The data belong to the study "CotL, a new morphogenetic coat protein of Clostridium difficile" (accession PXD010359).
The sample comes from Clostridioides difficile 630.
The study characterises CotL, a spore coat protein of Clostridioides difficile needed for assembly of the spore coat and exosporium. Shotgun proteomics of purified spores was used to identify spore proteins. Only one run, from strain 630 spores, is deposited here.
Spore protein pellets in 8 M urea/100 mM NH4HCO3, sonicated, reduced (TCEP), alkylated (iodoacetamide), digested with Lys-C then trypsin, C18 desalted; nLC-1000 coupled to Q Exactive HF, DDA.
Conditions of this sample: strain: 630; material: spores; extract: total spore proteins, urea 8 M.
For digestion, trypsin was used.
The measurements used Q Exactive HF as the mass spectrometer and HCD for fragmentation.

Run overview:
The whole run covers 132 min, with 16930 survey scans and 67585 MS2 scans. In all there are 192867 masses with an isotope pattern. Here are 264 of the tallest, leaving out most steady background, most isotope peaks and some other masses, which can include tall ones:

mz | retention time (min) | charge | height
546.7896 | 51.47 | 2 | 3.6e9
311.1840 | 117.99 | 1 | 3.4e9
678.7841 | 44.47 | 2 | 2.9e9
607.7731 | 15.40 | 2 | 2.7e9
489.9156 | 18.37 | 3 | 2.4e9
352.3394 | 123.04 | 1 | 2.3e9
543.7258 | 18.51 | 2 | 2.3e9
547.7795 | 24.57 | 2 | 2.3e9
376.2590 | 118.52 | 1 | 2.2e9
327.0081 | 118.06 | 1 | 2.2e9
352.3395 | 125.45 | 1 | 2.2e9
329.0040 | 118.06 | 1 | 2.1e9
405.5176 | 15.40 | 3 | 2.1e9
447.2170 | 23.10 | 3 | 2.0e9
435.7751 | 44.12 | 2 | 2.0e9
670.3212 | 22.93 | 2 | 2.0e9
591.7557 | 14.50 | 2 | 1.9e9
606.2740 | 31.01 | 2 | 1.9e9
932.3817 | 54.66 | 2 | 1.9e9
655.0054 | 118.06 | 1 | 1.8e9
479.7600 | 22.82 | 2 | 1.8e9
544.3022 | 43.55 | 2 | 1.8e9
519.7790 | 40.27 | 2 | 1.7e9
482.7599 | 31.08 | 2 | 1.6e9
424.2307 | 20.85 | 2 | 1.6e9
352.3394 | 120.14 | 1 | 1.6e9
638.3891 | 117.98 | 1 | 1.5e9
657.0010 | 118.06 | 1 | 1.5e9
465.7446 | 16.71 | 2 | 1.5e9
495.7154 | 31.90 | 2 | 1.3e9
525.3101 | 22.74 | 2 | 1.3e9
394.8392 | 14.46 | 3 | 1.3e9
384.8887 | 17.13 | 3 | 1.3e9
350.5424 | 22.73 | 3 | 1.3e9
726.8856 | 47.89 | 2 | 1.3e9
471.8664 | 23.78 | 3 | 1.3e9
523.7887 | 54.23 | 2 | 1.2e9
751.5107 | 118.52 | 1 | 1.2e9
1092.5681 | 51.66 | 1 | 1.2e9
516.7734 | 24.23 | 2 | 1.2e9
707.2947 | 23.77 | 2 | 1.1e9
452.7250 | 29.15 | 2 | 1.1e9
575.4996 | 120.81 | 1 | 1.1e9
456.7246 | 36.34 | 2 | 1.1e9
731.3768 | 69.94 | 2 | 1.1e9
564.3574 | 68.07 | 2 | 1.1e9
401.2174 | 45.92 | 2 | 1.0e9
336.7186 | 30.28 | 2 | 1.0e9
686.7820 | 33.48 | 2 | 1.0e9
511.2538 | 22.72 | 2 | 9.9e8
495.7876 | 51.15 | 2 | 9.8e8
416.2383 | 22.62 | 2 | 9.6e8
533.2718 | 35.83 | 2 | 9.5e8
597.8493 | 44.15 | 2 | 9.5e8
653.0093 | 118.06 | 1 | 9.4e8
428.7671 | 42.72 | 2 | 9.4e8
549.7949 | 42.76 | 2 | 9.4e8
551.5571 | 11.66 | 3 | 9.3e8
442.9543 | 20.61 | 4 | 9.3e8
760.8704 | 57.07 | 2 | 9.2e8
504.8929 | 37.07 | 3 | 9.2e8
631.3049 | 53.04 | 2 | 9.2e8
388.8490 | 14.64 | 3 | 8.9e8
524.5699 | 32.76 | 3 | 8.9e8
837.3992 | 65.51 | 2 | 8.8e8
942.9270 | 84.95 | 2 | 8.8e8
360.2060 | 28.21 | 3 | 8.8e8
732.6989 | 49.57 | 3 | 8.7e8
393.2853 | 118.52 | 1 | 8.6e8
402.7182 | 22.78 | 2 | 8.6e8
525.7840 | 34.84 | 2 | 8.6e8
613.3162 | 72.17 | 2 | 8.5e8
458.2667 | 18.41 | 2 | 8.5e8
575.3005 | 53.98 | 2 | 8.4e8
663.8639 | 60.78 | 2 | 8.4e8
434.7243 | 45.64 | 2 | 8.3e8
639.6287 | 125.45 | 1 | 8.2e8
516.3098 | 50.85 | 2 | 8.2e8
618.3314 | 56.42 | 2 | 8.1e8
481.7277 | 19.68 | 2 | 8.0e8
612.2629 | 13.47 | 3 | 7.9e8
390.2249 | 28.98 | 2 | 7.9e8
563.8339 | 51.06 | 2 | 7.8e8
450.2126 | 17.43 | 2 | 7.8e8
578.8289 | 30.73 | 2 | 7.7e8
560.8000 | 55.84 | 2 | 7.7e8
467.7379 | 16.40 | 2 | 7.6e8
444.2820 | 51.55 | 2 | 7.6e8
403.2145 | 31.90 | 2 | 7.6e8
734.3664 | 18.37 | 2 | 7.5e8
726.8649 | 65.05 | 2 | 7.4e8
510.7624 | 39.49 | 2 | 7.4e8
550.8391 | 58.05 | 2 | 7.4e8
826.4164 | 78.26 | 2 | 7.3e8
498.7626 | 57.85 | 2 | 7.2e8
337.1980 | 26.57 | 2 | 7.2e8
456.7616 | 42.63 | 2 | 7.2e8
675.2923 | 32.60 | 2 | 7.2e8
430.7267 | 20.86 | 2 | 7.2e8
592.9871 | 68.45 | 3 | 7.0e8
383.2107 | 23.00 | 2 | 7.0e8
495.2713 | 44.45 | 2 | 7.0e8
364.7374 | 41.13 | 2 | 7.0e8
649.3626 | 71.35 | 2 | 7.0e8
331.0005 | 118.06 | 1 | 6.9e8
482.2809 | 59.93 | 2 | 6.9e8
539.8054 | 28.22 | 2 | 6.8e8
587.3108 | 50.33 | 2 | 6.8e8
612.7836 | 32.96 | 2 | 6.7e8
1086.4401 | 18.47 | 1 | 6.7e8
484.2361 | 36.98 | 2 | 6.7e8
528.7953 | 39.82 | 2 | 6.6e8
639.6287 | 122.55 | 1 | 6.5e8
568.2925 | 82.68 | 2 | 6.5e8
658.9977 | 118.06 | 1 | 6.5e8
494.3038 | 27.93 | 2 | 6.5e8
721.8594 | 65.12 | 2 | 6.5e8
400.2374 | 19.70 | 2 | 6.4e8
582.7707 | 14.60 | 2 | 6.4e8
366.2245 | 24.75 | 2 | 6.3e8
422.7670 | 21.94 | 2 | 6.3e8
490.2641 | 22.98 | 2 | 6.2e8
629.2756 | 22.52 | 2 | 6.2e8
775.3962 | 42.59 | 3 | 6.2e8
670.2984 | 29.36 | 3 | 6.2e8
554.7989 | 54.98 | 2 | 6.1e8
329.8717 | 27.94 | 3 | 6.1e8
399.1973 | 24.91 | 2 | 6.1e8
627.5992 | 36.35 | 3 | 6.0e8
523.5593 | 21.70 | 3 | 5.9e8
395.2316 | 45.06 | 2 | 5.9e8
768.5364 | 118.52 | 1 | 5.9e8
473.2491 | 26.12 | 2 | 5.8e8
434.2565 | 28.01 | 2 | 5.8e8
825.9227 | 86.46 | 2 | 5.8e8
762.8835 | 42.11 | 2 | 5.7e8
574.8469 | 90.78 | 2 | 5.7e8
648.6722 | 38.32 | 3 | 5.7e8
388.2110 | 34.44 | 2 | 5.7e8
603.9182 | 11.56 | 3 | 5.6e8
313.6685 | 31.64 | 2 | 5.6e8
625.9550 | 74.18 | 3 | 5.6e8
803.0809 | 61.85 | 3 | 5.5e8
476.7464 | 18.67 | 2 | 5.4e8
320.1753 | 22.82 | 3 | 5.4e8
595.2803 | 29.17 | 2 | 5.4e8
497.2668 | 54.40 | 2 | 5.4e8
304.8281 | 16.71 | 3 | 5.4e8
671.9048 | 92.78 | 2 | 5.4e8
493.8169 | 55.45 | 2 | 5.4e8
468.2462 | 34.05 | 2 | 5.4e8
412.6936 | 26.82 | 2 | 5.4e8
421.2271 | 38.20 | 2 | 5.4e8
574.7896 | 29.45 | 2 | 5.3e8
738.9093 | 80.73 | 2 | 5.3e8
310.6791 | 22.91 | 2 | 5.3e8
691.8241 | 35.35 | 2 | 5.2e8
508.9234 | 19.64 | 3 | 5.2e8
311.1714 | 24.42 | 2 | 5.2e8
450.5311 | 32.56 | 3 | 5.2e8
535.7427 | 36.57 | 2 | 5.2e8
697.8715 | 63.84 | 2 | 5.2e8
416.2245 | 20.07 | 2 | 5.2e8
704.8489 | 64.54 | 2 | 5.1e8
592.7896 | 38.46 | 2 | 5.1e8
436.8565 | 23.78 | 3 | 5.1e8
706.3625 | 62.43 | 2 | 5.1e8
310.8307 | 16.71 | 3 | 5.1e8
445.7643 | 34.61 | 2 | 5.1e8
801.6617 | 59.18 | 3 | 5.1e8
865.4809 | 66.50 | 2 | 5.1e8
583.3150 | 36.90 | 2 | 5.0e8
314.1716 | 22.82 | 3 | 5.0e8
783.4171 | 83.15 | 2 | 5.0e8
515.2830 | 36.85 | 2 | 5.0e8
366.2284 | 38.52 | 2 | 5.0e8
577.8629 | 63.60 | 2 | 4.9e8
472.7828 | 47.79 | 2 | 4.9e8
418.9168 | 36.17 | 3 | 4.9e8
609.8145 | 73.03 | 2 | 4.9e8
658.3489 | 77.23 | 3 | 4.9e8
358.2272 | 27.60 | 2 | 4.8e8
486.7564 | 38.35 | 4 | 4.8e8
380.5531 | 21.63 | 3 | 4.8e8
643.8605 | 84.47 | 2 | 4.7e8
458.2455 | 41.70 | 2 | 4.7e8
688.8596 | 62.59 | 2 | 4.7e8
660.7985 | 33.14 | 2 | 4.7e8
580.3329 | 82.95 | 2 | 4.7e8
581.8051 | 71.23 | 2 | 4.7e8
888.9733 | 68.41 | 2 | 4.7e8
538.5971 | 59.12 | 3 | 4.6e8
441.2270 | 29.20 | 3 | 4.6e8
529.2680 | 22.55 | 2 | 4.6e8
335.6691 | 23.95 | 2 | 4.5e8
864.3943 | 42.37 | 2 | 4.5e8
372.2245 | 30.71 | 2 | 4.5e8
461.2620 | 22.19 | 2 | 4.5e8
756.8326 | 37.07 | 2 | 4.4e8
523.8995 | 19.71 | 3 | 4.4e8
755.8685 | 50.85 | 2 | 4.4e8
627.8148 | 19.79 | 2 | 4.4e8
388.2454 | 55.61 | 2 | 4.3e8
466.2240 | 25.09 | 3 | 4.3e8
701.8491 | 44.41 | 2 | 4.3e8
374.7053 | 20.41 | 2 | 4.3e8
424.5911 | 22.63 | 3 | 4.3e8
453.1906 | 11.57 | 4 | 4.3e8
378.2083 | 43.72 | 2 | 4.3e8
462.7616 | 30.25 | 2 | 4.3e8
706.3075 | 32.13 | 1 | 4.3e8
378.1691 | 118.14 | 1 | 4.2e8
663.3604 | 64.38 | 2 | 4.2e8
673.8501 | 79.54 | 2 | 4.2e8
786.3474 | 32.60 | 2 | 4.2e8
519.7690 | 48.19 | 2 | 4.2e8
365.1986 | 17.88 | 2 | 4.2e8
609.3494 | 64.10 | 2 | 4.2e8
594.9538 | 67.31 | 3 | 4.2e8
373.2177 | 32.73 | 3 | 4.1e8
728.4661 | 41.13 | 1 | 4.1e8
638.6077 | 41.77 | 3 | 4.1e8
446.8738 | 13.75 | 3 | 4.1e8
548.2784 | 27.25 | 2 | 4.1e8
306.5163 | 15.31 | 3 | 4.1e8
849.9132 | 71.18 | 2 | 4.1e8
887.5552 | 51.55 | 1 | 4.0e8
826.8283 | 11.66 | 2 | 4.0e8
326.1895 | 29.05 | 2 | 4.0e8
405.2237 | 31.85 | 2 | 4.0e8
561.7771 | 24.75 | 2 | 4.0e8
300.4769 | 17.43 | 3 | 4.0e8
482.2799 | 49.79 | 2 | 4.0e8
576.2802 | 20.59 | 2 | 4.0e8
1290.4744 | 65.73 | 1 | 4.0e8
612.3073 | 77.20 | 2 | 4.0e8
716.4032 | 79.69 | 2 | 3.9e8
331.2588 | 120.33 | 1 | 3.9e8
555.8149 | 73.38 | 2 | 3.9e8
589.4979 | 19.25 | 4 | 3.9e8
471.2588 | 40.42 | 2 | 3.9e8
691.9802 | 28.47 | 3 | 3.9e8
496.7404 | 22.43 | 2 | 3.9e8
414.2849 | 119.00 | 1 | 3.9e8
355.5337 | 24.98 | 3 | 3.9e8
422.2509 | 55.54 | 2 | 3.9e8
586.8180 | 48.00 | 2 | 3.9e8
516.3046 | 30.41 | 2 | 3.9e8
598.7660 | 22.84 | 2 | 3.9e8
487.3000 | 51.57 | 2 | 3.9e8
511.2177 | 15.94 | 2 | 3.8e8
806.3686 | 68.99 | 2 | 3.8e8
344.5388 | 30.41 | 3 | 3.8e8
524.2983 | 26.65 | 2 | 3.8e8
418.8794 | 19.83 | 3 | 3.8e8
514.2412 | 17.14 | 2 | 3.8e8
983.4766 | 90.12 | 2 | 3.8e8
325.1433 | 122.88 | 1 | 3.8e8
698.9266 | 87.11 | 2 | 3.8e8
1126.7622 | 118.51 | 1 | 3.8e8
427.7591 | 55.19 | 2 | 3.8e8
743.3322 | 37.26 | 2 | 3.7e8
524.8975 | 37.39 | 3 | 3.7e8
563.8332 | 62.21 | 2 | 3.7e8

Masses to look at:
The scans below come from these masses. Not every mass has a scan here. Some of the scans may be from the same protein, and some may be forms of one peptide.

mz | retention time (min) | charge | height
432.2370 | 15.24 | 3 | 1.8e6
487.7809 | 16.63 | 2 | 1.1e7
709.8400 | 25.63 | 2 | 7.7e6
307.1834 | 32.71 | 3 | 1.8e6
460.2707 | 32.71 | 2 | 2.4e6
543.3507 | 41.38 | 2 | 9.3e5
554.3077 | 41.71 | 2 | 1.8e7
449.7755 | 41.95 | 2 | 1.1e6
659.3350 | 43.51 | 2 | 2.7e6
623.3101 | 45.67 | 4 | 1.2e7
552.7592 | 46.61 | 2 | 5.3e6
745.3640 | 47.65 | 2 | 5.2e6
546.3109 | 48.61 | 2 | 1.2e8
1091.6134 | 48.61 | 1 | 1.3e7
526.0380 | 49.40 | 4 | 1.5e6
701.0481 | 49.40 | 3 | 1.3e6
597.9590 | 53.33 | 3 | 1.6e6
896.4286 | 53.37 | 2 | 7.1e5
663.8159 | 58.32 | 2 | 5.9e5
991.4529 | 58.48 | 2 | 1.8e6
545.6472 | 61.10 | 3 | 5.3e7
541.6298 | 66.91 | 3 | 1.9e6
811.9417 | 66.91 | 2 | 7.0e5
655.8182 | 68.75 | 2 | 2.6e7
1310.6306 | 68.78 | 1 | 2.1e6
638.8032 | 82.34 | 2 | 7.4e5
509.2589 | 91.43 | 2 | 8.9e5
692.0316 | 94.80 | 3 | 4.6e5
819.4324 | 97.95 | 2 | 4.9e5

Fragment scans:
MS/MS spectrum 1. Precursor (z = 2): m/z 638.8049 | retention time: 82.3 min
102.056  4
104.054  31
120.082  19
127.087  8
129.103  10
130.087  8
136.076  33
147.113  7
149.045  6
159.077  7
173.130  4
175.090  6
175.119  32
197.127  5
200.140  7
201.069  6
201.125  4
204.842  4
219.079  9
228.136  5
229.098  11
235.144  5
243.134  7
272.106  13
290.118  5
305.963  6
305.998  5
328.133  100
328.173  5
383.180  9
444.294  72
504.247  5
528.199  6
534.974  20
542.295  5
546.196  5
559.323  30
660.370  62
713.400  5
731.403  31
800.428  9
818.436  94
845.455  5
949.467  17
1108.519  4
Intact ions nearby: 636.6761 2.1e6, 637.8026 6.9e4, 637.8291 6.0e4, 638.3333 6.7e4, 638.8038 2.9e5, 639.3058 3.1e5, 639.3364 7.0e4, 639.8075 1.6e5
Candidates, best first: no confident match

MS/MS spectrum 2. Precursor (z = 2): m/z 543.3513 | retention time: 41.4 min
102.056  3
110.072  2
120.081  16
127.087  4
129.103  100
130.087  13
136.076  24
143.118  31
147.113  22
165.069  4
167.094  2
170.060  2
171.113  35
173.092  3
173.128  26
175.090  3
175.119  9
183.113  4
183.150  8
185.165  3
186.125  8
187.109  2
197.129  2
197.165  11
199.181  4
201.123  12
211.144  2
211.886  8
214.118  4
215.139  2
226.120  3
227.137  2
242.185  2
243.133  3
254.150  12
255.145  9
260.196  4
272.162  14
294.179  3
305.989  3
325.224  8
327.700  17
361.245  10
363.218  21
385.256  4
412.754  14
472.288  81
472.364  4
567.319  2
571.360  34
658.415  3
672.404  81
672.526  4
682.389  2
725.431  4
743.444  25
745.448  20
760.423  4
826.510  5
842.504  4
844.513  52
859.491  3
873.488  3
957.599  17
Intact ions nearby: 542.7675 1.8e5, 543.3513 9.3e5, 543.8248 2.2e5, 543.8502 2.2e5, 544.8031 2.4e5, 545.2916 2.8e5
Candidates, best first: {"KIVSSPITIK": "very high, 99%"}
Source protein: 5-formyltetrahydrofolate cyclo-ligase (CD630_34560, Q180V5)
Interpreted peaks:
129.103 → y1-H2O+
844.513 → y8+
147.113 → y1+
745.448 → y7+
957.599 → y9+
130.087 → y1-NH3+
361.245 → y3+
826.510 → b8+
260.196 → y2+
658.415 → y6+
242.185 → b2+

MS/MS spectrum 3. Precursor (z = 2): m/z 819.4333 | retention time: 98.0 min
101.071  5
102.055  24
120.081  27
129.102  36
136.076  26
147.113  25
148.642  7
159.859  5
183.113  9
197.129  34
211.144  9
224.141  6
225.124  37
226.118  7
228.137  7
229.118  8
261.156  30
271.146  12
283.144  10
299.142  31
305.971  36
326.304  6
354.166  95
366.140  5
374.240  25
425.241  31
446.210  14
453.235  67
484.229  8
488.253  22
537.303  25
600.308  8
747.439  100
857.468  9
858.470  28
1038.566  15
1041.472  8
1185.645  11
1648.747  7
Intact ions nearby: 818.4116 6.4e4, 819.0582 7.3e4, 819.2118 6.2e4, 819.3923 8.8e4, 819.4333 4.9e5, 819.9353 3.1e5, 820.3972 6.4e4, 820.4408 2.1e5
Candidates, best first: {"[Gln->pyro-Glu]-QIEVFYQPLYNIK": "very high, 98%"}
Source protein: Diguanylate kinase signaling protein (CD630_14210, Q18BU3)
Interpreted peaks:
747.439 → y6+
354.166 → b3+
453.235 → b4+
225.124 → b2+
129.102 → y1-H2O+
197.129 → a2+
425.241 → a4+
858.470 → y7-NH3+
120.081 → imm. F
136.076 → imm. Y
147.113 → y1+
537.303 → y4+
374.240 → y3+
102.055 → imm. E
488.253 → internal PLYN
1038.566 → y8+
211.144 → internal PL
600.308 → b5+
229.118 → internal EV
226.118 → internal QP
101.071 → imm. Q

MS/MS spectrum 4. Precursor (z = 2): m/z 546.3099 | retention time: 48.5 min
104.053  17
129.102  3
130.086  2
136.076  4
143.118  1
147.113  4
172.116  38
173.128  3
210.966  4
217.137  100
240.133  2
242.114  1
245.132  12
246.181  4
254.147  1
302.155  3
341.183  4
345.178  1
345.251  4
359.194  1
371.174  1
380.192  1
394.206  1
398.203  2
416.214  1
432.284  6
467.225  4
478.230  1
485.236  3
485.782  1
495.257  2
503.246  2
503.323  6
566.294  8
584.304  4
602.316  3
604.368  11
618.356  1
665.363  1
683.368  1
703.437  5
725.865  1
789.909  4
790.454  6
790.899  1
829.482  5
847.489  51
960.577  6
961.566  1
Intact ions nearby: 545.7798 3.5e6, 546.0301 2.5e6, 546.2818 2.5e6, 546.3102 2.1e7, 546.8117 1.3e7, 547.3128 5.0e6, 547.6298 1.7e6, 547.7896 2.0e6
Candidates, best first: {"MIGSVTASVVK": "very high, 99%"}
Source protein: Universal stress protein A (UspA) (CD630_08120, Q18A09)
Interpreted peaks:
217.137 → a2+
847.489 → y9+
104.053 → imm. M
245.132 → b2+
604.368 → y6+
503.323 → y5+
432.284 → y4+
960.577 → y10+
703.437 → y7+
829.482 → y9-H2O+
246.181 → y2+
147.113 → y1+
345.251 → y3+
129.102 → y1-H2O+
302.155 → b3+
130.086 → y1-NH3+
359.194 → internal SVTA
345.178 → internal GSVT
371.174 → b4-H2O+

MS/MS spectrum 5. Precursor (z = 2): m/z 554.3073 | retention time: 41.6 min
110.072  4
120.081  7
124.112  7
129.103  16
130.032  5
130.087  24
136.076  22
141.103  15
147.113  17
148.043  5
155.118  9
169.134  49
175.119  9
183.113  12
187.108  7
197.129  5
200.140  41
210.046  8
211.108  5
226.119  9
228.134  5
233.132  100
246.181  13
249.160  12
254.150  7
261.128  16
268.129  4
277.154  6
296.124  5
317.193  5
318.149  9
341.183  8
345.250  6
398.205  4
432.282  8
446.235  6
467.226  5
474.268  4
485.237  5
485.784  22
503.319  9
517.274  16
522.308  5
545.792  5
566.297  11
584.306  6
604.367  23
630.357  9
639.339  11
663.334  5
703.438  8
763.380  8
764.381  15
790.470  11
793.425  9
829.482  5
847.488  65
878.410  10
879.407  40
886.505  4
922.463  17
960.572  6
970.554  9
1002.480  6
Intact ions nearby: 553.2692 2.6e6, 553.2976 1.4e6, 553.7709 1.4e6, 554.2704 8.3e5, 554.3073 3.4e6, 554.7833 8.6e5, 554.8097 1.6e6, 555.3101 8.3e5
Against scan 4, the neutral mass is about 15.99 Da heavier. The peaks in common include that scan's y2+, y3+, y4+, y5+, y6+, y7+, y9+ and y10+. Shifted by that mass: that scan's b2+ to 261.128, b3+ to 318.149.
Candidates, best first: {"M[Oxidation]IGSVTASVVK": "very high, 99%"}
Source protein: Universal stress protein A (UspA) (CD630_08120, Q18A09)
Interpreted peaks:
233.132 → a2+
847.488 → y9+
130.087 → y1-NH3+
604.367 → y6+
147.113 → y1+
261.128 → b2+
129.103 → y1-H2O+
246.181 → y2+
790.470 → y8+
318.149 → b3+
503.319 → y5+
432.282 → y4+
341.183 → b4-CH4SO+
703.438 → y7+
254.150 → b3-CH4SO+
345.250 → y3+
960.572 → y10+
522.308 → parent-CH4SO++
829.482 → y9-H2O+
197.129 → b2-CH4SO+
545.792 → parent-NH3++

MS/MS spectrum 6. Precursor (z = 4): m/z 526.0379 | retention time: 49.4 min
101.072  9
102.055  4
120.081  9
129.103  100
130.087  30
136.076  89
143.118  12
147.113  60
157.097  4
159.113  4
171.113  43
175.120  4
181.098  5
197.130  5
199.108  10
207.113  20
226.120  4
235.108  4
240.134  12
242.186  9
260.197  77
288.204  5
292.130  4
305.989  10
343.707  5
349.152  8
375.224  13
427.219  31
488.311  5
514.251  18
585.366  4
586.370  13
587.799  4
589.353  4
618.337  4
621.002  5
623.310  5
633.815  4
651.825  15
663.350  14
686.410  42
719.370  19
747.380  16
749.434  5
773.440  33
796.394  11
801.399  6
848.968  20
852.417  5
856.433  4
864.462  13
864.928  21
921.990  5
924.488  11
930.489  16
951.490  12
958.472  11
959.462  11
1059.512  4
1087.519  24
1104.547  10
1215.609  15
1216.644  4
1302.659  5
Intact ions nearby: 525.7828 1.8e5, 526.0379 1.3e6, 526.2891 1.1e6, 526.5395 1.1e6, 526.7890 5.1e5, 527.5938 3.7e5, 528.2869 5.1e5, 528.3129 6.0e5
Candidates, best first: {"IGAYGIREPNEKSPTIDIK": "very high, 99%"}
Source protein: 5-formyltetrahydrofolate cyclo-ligase (CD630_34560, Q180V5)
Interpreted peaks:
129.103 → y1-H2O+
136.076 → imm. Y
260.197 → y2+
147.113 → y1+
171.113 → b2+
686.410 → y6+
773.440 → y7+
427.219 → internal PTID
130.087 → y1-NH3+
848.968 → y15++
207.113 → internal AY-CO
930.489 → y16++
663.350 → y18+++
375.224 → y3+
143.118 → a2+
199.108 → internal PT
242.186 → y2-H2O+
349.152 → internal GAYG
181.098 → internal PT-H2O
488.311 → y4+
921.990 → y16-NH3++
343.707 → y6++
102.055 → imm. E
589.353 → y5+
292.130 → internal GAY
235.108 → internal AY

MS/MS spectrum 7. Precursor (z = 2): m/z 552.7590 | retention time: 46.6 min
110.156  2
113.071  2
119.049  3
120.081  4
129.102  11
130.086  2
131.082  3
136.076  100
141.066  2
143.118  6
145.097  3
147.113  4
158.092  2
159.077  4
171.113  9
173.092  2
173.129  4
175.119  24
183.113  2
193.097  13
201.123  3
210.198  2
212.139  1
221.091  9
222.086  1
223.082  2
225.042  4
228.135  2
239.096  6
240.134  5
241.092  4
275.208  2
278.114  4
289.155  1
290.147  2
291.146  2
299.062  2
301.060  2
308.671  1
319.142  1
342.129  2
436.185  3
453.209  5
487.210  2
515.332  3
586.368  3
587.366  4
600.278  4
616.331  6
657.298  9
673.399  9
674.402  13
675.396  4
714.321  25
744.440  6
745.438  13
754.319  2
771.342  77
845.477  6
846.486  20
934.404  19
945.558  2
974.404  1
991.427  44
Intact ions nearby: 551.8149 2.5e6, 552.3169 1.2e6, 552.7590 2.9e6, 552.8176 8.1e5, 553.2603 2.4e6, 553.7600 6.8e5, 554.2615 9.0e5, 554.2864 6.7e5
Candidates, best first: {"LGYGGGFYDR": "very high, 99%"}
Source protein: 5-formyltetrahydrofolate cyclo-ligase (CD630_34560, Q180V5)
Interpreted peaks:
136.076 → imm. Y
771.342 → y7+
991.427 → y9+
714.321 → y6+
175.119 → y1+
934.404 → y8+
193.097 → internal GY-CO
221.091 → internal GY
657.298 → y5+
171.113 → b2+
143.118 → a2+
453.209 → y3+
600.278 → y4+
120.081 → imm. F
278.114 → internal GYG
436.185 → y3-NH3+
158.092 → y1-NH3+
754.319 → y7-NH3+
290.147 → y2+
487.210 → y9-H2O++
974.404 → y9-NH3+
319.142 → internal GGGF
Probable co-eluting peptide: GTVTASALNIR (2+), giving b2+ 159.077, y4+ 515.332, y5+ 586.368, y6+ 673.399, y7+ 744.440

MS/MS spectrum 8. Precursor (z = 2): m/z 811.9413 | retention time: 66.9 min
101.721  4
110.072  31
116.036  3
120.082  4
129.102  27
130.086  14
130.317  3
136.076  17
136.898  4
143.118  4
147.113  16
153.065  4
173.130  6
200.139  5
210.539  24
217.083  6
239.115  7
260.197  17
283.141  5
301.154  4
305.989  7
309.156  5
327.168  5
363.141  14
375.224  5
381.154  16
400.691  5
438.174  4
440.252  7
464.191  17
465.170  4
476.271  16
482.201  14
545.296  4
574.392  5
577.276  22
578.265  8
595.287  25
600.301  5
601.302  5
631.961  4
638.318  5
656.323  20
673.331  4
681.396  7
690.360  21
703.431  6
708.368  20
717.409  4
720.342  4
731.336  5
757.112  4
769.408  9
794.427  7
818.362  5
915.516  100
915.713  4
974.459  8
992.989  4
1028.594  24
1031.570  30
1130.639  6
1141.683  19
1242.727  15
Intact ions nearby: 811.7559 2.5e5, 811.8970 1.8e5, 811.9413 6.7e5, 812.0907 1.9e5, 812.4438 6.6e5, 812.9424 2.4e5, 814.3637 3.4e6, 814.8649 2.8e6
Candidates, best first: {"ENHTLIPTQITDLK": "very high, 99%"}
Source protein: 5-formyltetrahydrofolate cyclo-ligase (CD630_34560, Q180V5)
Interpreted peaks:
915.516 → y8+
110.072 → imm. H
129.102 → y1-H2O+
595.287 → b5+
1028.594 → y9+
577.276 → b5-H2O+
690.360 → b6-H2O+
708.368 → b6+
656.323 → internal PTQITD
1141.683 → y10+
260.197 → y2+
464.191 → b4-H2O+
381.154 → b3+
147.113 → y1+
476.271 → y4+
1242.727 → y11+
363.141 → b3-H2O+
482.201 → b4+
130.086 → y1-NH3+
440.252 → internal IPTQ
239.115 → internal HT
681.396 → y12-H2O++
217.083 → internal TD
327.168 → internal PTQ
375.224 → y3+
309.156 → internal PTQ-H2O
465.170 → b4-NH3+
717.409 → y6+

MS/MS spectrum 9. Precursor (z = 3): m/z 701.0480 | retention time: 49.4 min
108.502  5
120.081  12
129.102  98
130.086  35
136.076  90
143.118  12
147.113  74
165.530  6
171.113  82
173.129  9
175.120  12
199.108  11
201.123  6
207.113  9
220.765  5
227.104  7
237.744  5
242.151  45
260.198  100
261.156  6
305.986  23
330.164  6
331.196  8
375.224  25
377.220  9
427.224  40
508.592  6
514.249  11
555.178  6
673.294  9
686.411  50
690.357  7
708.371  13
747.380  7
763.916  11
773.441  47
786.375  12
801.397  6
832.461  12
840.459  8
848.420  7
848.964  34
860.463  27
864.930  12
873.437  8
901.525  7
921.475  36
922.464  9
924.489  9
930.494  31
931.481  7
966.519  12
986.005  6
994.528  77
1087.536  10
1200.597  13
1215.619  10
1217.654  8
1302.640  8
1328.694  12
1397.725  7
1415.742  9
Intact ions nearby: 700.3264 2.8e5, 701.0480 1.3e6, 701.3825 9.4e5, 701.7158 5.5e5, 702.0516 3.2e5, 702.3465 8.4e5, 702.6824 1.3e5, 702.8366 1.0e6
The same neutral mass as scan 6, in a different charge state and at about the same time. Shared peaks include that scan's b2+, y1+, y2+, y3+, y6+, y7+, y15++ and y16++.
Candidates, best first: {"IGAYGIREPNEKSPTIDIK": "very high, 99%"}
Source protein: 5-formyltetrahydrofolate cyclo-ligase (CD630_34560, Q180V5)
Interpreted peaks:
260.198 → y2+
129.102 → y1-H2O+
136.076 → imm. Y
171.113 → b2+
994.528 → y18++
147.113 → y1+
686.411 → y6+
773.441 → y7+
242.151 → b3+
921.475 → b17++
130.086 → y1-NH3+
848.964 → y15++
930.494 → y16++
860.463 → b8+
375.224 → y3+
708.371 → b13++
1200.597 → b11+
1328.694 → b12+
143.118 → a2+
763.916 → y13++
199.108 → internal PT
1415.742 → b13+
840.459 → y15-NH3++
1397.725 → b13-H2O+
901.525 → y8+
227.104 → internal EP
986.005 → y18-NH3++
330.164 → internal TID

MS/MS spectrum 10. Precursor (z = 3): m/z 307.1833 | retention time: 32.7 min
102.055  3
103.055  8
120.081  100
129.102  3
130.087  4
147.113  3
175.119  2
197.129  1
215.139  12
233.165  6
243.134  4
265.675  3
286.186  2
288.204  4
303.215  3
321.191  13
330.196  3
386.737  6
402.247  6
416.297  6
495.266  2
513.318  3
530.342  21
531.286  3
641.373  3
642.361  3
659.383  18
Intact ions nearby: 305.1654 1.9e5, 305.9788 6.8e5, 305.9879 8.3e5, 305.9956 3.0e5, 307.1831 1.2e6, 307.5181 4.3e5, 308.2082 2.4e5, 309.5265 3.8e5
Candidates, best first: {"FLENLRK": "very high, 99%"}
Source protein: 5-formyltetrahydrofolate cyclo-ligase (CD630_34560, Q180V5)
Interpreted peaks:
120.081 → imm. F
530.342 → y4+
659.383 → y5+
321.191 → y5-H2O++
215.139 → internal LE-CO
386.737 → y6++
233.165 → a2+
416.297 → y3+
243.134 → internal LE
130.087 → y1-NH3+
147.113 → y1+
303.215 → y2+
513.318 → y4-NH3+
102.055 → imm. E
129.102 → y1-H2O+
330.196 → y5++
642.361 → y5-NH3+
265.675 → y4++
641.373 → y5-H2O+
286.186 → y2-NH3+

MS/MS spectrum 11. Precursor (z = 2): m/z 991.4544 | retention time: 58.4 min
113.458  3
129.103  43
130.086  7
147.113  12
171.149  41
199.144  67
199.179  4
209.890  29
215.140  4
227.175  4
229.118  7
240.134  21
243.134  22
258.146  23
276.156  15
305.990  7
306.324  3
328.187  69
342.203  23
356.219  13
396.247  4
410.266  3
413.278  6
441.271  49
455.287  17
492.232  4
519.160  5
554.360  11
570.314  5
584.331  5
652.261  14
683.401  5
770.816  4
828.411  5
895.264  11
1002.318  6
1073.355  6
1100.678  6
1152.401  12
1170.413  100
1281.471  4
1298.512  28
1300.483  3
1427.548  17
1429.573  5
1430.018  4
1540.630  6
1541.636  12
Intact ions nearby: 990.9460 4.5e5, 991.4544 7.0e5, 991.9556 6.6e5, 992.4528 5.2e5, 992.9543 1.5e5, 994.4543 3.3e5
Candidates, best first: unassigned

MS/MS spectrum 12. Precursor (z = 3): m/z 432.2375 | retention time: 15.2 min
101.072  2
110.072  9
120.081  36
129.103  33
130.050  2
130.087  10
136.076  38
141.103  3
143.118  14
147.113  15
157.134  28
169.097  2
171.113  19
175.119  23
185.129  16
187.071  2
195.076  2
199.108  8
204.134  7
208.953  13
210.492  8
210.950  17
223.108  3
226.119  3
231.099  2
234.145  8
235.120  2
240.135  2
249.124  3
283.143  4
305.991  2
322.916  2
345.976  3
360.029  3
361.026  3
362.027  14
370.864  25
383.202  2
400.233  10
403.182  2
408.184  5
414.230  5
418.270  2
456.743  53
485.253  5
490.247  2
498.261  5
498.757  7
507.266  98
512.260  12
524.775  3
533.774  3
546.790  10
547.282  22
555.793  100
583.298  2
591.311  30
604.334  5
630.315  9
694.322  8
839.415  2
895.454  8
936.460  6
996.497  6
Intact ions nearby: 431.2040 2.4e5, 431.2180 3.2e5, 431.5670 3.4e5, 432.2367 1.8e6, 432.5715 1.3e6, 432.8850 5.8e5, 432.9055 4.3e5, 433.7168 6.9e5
Candidates, best first: {"IAPTGGNRQPQR": "high, 95%"}
Source protein: Nitroreductase (CD630_33550, Q180K0)
Interpreted peaks:
555.793 → y10++
507.266 → y9++
456.743 → y8++
591.311 → y11++
157.134 → a2+
370.864 → y10+++
175.119 → y1+
547.282 → y10-NH3++
171.113 → internal PT-CO
185.129 → b2+
546.790 → y10-H2O++
400.233 → y3+
895.454 → y8-NH3+
199.108 → internal PT
498.757 → y9-NH3++
996.497 → y9-NH3+
498.261 → y9-H2O++
141.103 → internal AP-CO
226.119 → internal QP
583.298 → internal PTGGNR
383.202 → y3-NH3+
101.072 → imm. Q
169.097 → internal AP

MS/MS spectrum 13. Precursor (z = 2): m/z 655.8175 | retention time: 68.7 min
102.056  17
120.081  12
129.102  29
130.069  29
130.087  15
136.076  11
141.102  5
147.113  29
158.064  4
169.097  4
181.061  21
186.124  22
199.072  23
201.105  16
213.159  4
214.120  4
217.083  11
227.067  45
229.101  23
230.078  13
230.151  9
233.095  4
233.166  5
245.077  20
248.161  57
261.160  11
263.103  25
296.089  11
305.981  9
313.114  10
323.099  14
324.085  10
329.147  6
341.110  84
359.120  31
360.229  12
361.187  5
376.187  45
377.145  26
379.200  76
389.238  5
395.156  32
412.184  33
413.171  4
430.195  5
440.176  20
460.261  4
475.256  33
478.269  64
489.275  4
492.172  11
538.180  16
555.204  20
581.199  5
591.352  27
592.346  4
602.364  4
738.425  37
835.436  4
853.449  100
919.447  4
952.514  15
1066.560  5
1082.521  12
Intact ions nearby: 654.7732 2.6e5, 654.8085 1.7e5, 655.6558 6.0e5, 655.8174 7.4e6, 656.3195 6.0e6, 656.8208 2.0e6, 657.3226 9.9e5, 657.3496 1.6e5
Candidates, best first: {"EDNVDFIVMTK": "very high, 99%"}
Source protein: Universal stress protein A (UspA) (CD630_08120, Q18A09)
Interpreted peaks:
853.449 → y7+
341.110 → b3-H2O+
379.200 → y3+
478.269 → y4+
248.161 → y2+
376.187 → internal DFI
227.067 → b2-H2O+
738.425 → y6+
475.256 → internal VDFI
359.120 → b3+
147.113 → y1+
129.102 → y1-H2O+
591.352 → y5+
263.103 → internal DF
186.124 → internal NV-CO
245.077 → b2+
440.176 → b4-H2O+
555.204 → b5-H2O+
102.056 → a1+
952.514 → y8+
130.087 → y1-NH3+
230.078 → internal DN
120.081 → imm. F
360.229 → internal FIV
261.160 → internal FI
217.083 → a2+
230.151 → y2-H2O+
329.147 → internal DNV
1066.560 → y9+
361.187 → y3-H2O+
233.166 → internal FI-CO
835.436 → y7-H2O+
460.261 → y4-H2O+
214.120 → internal NV
233.095 → internal MT
213.159 → internal IV

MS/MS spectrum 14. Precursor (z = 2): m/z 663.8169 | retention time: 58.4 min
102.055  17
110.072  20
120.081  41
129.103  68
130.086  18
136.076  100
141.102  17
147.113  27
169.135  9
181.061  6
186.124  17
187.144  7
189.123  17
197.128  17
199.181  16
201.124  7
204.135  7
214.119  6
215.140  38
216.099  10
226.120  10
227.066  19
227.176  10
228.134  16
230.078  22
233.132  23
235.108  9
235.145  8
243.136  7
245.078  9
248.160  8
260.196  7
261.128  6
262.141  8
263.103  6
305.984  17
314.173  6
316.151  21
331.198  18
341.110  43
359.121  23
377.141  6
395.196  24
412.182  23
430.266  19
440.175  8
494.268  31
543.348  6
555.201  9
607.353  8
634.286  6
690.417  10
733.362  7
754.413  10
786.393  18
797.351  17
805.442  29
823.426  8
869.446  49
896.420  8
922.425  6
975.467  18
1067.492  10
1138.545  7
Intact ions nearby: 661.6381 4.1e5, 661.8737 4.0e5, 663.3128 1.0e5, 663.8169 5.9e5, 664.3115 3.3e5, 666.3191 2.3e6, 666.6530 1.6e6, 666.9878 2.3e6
Against scan 13, this peptide measures about 16.00 Da heavier. Shared peaks include scan 13's b2+, b3+, y1+ and y2+. Moved by the same mass: that scan's y3+ to 395.196, y4+ to 494.268, y5+ to 607.353, y6+ to 754.413, y7+ to 869.446.
Candidates, best first: {"EDNVDFIVM[Oxidation]TK": "very high, 99%"}
Source protein: Universal stress protein A (UspA) (CD630_08120, Q18A09)
Interpreted peaks:
129.103 → y1-H2O+
869.446 → y7+
341.110 → b3-H2O+
120.081 → imm. F
494.268 → y4+
805.442 → y7-CH4SO+
147.113 → y1+
395.196 → y3+
359.121 → b3+
430.266 → y4-CH4SO+
227.066 → b2-H2O+
130.086 → y1-NH3+
331.198 → y3-CH4SO+
102.055 → a1+
690.417 → y6-CH4SO+
754.413 → y6+
245.078 → b2+
555.201 → b5-H2O+
607.353 → y5+
248.160 → y2+
440.175 → b4-H2O+
543.348 → y5-CH4SO+

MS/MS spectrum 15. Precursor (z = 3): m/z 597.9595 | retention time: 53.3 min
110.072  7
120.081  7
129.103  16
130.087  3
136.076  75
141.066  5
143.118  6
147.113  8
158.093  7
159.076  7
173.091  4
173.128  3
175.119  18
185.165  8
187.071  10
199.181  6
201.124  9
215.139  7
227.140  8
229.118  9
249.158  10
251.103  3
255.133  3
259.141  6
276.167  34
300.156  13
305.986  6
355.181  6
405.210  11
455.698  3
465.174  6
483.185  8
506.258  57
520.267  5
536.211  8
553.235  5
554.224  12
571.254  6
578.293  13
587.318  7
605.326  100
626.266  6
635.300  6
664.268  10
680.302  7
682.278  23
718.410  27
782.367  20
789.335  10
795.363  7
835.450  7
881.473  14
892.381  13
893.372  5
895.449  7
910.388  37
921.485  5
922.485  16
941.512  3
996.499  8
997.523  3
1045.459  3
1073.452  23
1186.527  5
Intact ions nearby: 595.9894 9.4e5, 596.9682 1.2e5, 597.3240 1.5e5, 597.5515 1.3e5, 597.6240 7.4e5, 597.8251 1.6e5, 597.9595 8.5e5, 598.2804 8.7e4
Candidates, best first: {"ETHDAQLDYIVTETR picked at isotope +1": "very high, 99%"}
Source protein: 5-formyltetrahydrofolate cyclo-ligase (CD630_34560, Q180V5)
Interpreted peaks:
605.326 → y5+
136.076 → imm. Y
506.258 → y4+
910.388 → b8+
276.167 → y2+
718.410 → y6+
682.278 → b6+
1073.452 → b9+
175.119 → y1+
881.473 → y7+
892.381 → b8-H2O+
554.224 → b5+
405.210 → y3+
664.268 → b6-H2O+
187.071 → internal DA
229.118 → internal LD
201.124 → internal VT
536.211 → b5-H2O+
483.185 → b4+
996.499 → y8+
159.076 → internal DA-CO
110.072 → imm. H
158.093 → y1-NH3+
795.363 → b7+
587.318 → y5-H2O+
465.174 → b4-H2O+
259.141 → y2-NH3+
893.372 → b8-NH3+
1186.527 → b10+
455.698 → b8++
173.128 → internal VT-CO
1045.459 → a9+

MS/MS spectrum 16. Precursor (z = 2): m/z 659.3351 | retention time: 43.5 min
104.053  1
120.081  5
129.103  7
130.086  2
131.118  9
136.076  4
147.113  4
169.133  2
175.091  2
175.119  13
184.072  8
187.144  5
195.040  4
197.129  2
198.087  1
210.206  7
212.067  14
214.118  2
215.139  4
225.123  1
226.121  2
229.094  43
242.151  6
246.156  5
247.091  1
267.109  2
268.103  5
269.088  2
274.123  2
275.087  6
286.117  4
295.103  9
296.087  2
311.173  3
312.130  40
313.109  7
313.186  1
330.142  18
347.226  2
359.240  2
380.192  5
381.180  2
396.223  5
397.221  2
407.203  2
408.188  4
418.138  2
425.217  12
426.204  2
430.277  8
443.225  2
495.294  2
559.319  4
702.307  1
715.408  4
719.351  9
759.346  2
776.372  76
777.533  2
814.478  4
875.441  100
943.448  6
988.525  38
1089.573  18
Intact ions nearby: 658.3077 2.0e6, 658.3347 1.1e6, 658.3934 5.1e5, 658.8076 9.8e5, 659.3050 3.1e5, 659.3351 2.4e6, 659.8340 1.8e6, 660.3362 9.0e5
Candidates, best first: {"NNTIVGC[Carbamidomethyl]EALAR": "very high, 99%"}
Source protein: Diguanylate kinase signaling protein (CD630_14210, Q18BU3)
Interpreted peaks:
875.441 → y8+
776.372 → y7+
229.094 → b2+
312.130 → b3-H2O+
988.525 → y9+
330.142 → b3+
1089.573 → y10+
212.067 → b2-NH3+
175.119 → y1+
425.217 → b4-H2O+
719.351 → y6+
430.277 → y4+
246.156 → y2+
187.144 → internal TI-CO
559.319 → y5+
215.139 → internal TI
359.240 → y3+
443.225 → b4+
418.138 → internal GC[Carbamidomethyl]EA
197.129 → internal TI-H2O
759.346 → b7+

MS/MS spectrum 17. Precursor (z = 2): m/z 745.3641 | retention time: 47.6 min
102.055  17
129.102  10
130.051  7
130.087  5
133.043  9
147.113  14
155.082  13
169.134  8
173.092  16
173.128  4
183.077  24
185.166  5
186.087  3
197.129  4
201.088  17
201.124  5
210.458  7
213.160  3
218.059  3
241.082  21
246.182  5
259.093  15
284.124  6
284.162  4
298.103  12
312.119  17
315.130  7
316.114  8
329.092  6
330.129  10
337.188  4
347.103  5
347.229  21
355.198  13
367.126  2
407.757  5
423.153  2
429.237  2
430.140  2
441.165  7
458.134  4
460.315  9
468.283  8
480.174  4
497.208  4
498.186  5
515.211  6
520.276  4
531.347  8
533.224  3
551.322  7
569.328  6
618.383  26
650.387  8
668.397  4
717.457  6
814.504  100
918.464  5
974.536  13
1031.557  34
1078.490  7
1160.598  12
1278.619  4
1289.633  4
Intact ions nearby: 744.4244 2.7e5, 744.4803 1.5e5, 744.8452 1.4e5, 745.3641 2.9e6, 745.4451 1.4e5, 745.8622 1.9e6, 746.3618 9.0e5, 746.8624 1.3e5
Candidates, best first: {"EAEEGC[Carbamidomethyl]PVSAITVK": "very high, 99%"}
Source protein: Ferredoxin (CD630_36051, Q181K9)
Interpreted peaks:
814.504 → y8+
1031.557 → y10+
618.383 → y6+
183.077 → b2-H2O+
241.082 → internal EE-H2O
347.229 → y3+
201.088 → b2+
312.119 → b3-H2O+
102.055 → a1+
173.092 → a2+
259.093 → internal EE
147.113 → y1+
355.198 → internal PVSA
974.536 → y9+
1160.598 → y11+
298.103 → internal EEG-H2O
330.129 → b3+
129.102 → y1-H2O+
460.315 → y4+
133.043 → imm. C(cam)
531.347 → y5+
468.283 → internal PVSAI
169.134 → internal PV-CO
316.114 → internal EEG
441.165 → b4-H2O+
569.328 → internal PVSAIT
717.457 → y7+
329.092 → internal EGC[Carbamidomethyl]-H2O
407.757 → y8++
130.087 → y1-NH3+
246.182 → y2+
498.186 → b5-H2O+
347.103 → internal EGC[Carbamidomethyl]
201.124 → internal TV
1289.633 → y12+
173.128 → internal TV-CO
284.162 → internal PVS
197.129 → internal PV
218.059 → internal GC[Carbamidomethyl]

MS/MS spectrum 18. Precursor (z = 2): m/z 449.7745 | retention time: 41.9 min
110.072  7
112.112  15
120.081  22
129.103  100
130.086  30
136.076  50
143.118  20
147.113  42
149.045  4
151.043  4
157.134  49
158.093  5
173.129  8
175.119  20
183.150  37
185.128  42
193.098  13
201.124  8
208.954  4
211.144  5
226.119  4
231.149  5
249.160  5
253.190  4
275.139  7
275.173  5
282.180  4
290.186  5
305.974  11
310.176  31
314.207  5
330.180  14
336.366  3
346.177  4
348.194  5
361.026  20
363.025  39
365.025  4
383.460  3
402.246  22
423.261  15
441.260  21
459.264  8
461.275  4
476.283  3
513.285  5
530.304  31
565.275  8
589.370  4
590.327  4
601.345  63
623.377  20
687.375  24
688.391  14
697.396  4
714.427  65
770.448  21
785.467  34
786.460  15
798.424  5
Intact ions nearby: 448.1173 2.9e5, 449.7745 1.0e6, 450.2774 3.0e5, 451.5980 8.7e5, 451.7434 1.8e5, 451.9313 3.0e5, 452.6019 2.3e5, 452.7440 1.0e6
Candidates, best first: {"KFSILYK": "very high, 99%"}
Source protein: Diguanylate kinase signaling protein (CD630_14210, Q18BU3)
Interpreted peaks:
129.103 → y1-H2O+
136.076 → imm. Y
147.113 → y1+
310.176 → y2+
130.086 → y1-NH3+
120.081 → imm. F
441.260 → parent-NH3++
770.448 → y6+
623.377 → y5+
423.261 → y3+
330.180 → internal FSI-H2O
459.264 → b4-NH3+
348.194 → internal FSI
314.207 → internal SIL
589.370 → b5+
346.177 → b3-NH3+
461.275 → internal FSIL
476.283 → b4+

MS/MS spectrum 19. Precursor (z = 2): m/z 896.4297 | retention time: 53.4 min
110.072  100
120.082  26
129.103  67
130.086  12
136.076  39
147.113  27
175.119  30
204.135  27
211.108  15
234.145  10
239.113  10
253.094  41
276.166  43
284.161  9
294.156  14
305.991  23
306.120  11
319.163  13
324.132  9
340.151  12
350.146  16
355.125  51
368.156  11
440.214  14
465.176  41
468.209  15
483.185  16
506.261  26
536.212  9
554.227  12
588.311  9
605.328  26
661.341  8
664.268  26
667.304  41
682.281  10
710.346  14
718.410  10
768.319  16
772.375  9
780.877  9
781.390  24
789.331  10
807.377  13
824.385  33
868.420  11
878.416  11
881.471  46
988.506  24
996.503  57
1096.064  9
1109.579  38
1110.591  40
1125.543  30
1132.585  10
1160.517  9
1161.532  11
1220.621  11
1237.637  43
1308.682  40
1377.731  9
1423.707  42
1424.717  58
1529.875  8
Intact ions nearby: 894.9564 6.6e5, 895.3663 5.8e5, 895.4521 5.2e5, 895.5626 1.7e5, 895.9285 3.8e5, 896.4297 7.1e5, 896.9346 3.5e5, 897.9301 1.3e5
Candidates, best first: {"ETHDAQLDYIVTETR picked at isotope +1": "very high, 99%"}
Source protein: 5-formyltetrahydrofolate cyclo-ligase (CD630_34560, Q180V5)
Interpreted peaks:
110.072 → imm. H
1424.717 → y12+ M+1
996.503 → y8+
881.471 → y7+
276.166 → y2+
1237.637 → y10+
1423.707 → y12+
465.176 → b4-H2O+
253.094 → internal HD
1110.591 → y9+ M+1
1308.682 → y11+
136.076 → imm. Y
1109.579 → y9+
175.119 → y1+
506.261 → y4+
664.268 → b6-H2O+
605.328 → y5+
483.185 → b4+
350.146 → b3-H2O+
554.227 → b5+
1220.621 → y10-NH3+
368.156 → b3+
682.281 → b6+
718.410 → y6+
239.113 → internal TH
536.212 → b5-H2O+
780.877 → y13++
772.375 → y13-NH3++
324.132 → internal HDA

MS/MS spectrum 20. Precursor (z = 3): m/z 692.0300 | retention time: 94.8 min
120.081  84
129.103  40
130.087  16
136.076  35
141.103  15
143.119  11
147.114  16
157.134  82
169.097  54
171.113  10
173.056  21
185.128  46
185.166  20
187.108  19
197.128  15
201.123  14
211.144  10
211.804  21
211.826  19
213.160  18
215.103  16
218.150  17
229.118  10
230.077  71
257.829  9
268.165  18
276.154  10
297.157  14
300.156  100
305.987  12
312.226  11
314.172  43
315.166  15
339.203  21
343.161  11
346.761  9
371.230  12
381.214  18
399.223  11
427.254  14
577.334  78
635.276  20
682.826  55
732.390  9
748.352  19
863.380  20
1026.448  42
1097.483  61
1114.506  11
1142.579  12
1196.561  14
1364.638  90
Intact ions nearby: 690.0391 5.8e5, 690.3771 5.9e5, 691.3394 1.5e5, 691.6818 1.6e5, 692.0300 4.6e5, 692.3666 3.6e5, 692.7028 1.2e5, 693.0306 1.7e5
Candidates, best first: {"ALDVVIVPAVAYDIHC[Carbamidomethyl]YR": "very high, 99%"}
Source protein: 5-formyltetrahydrofolate cyclo-ligase (CD630_34560, Q180V5)
Interpreted peaks:
300.156 → b3+
1364.638 → y11+
157.134 → a2+
1097.483 → y8+
682.826 → y11++
169.097 → internal PA
185.128 → b2+
314.172 → internal DVV
1026.448 → y7+
136.076 → imm. Y
339.203 → internal PAVA
635.276 → y4+
185.166 → internal VI-CO
863.380 → y6+
748.352 → y5+
187.108 → internal DV-CO
268.165 → internal VPA
381.214 → b4-H2O+
213.160 → internal VI
215.103 → internal DV
197.128 → internal VP
141.103 → internal PA-CO
1196.561 → y9+
427.254 → internal LDVV
201.123 → internal LD-CO
371.230 → a4+
312.226 → internal VVI
143.119 → internal AV-CO
399.223 → b4+
171.113 → internal AV
229.118 → internal LD
Probable co-eluting peptide: DGGIAAFIDAEHALDPVYAK (3+), giving y1+ 147.114, b2+ 173.056, y2+ 218.150, b3+ 230.077, b4+ 343.161, y5+ 577.334, y10+ 1142.579

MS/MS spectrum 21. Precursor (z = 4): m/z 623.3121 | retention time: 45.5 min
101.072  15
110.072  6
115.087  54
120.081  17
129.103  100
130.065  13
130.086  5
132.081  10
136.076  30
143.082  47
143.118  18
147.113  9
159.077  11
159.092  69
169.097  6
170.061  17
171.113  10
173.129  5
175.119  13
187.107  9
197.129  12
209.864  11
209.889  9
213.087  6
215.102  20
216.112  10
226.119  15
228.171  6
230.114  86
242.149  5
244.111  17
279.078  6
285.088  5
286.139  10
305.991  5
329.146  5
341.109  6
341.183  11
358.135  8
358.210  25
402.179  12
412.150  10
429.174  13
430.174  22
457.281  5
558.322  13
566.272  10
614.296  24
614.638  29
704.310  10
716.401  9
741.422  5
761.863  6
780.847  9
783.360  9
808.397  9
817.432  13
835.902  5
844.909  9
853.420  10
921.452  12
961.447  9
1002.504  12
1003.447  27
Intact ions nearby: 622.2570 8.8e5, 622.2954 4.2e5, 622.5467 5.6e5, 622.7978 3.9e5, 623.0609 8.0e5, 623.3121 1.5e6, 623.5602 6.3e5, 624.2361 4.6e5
Candidates, best first: unidentified

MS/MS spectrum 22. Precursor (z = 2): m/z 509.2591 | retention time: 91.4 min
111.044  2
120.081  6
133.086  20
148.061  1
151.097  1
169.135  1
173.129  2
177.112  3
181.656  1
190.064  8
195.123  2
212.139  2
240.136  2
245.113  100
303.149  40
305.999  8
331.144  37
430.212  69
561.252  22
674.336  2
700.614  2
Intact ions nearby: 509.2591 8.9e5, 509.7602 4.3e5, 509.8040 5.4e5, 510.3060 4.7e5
Candidates, best first: {"[Carbamidomethyl]-C[Carbamidomethyl]IVMIVPE": "moderate, 75%"}
Source protein: Universal stress protein A (UspA) (CD630_08120, Q18A09), if the peptide is right
Interpreted peaks:
245.113 → y2+
430.212 → b3+
303.149 → a2+
331.144 → b2+
561.252 → b4+
190.064 → a1+
674.336 → b5+
148.061 → y1+

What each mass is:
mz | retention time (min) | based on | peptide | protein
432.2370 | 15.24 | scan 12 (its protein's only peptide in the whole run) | IAPTGGNRQPQR | Nitroreductase (Q180K0) (rests on one peptide)
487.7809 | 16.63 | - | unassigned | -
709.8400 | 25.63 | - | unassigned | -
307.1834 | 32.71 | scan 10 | FLENLRK | 5-formyltetrahydrofolate cyclo-ligase (Q180V5)
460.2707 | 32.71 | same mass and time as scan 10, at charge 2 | FLENLRK | 5-formyltetrahydrofolate cyclo-ligase (Q180V5)
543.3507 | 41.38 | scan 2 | KIVSSPITIK | 5-formyltetrahydrofolate cyclo-ligase (Q180V5)
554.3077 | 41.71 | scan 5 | M[Oxidation]IGSVTASVVK | Universal stress protein A (UspA) (Q18A09)
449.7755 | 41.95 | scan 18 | KFSILYK | Diguanylate kinase signaling protein (Q18BU3)
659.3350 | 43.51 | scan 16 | NNTIVGC[Carbamidomethyl]EALAR | Diguanylate kinase signaling protein (Q18BU3)
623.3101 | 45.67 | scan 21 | unassigned | -
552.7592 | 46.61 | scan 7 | LGYGGGFYDR | 5-formyltetrahydrofolate cyclo-ligase (Q180V5)
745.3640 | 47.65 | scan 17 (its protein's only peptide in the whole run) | EAEEGC[Carbamidomethyl]PVSAITVK | Ferredoxin (Q181K9) (rests on one peptide)
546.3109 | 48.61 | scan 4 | MIGSVTASVVK | Universal stress protein A (UspA) (Q18A09)
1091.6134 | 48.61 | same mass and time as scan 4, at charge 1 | MIGSVTASVVK | Universal stress protein A (UspA) (Q18A09)
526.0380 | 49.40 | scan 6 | IGAYGIREPNEKSPTIDIK | 5-formyltetrahydrofolate cyclo-ligase (Q180V5)
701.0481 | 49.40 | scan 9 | IGAYGIREPNEKSPTIDIK | 5-formyltetrahydrofolate cyclo-ligase (Q180V5)
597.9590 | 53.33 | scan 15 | ETHDAQLDYIVTETR picked at isotope +1 | 5-formyltetrahydrofolate cyclo-ligase (Q180V5)
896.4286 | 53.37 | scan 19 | ETHDAQLDYIVTETR picked at isotope +1 | 5-formyltetrahydrofolate cyclo-ligase (Q180V5)
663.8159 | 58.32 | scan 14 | EDNVDFIVM[Oxidation]TK | Universal stress protein A (UspA) (Q18A09)
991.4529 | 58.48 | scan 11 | unassigned | -
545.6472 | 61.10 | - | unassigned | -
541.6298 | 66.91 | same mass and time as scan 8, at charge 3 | ENHTLIPTQITDLK | 5-formyltetrahydrofolate cyclo-ligase (Q180V5)
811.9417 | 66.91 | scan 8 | ENHTLIPTQITDLK | 5-formyltetrahydrofolate cyclo-ligase (Q180V5)
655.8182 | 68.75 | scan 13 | EDNVDFIVMTK | Universal stress protein A (UspA) (Q18A09)
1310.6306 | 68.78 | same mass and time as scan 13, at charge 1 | EDNVDFIVMTK | Universal stress protein A (UspA) (Q18A09)
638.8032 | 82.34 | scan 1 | unassigned | -
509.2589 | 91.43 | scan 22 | [Carbamidomethyl]-C[Carbamidomethyl]IVMIVPE (uncertain) | Universal stress protein A (UspA) (Q18A09), if the peptide is right
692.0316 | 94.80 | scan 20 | ALDVVIVPAVAYDIHC[Carbamidomethyl]YR | 5-formyltetrahydrofolate cyclo-ligase (Q180V5)
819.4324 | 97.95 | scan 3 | [Gln->pyro-Glu]-QIEVFYQPLYNIK | Diguanylate kinase signaling protein (Q18BU3)

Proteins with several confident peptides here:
- Scans 2, 6, 7, 8, 9, 10, 15, 19 and 20: 7 peptides of 5-formyltetrahydrofolate cyclo-ligase (CD630_34560, Q180V5). These scans cover residues 68-91, 96-149 and 169-183 of its 189 residues.
- Scans 3, 16 and 18: 3 peptides of Diguanylate kinase signaling protein (CD630_14210, Q18BU3). These scans cover residues 223-247 and 532-538 of its 744 residues.
- Scans 4, 5, 13 and 14: 2 peptides of Universal stress protein A (UspA) (CD630_08120, Q18A09). These scans cover residues 96-106 and 115-125 of its 136 residues. Scan 22 may belong here too.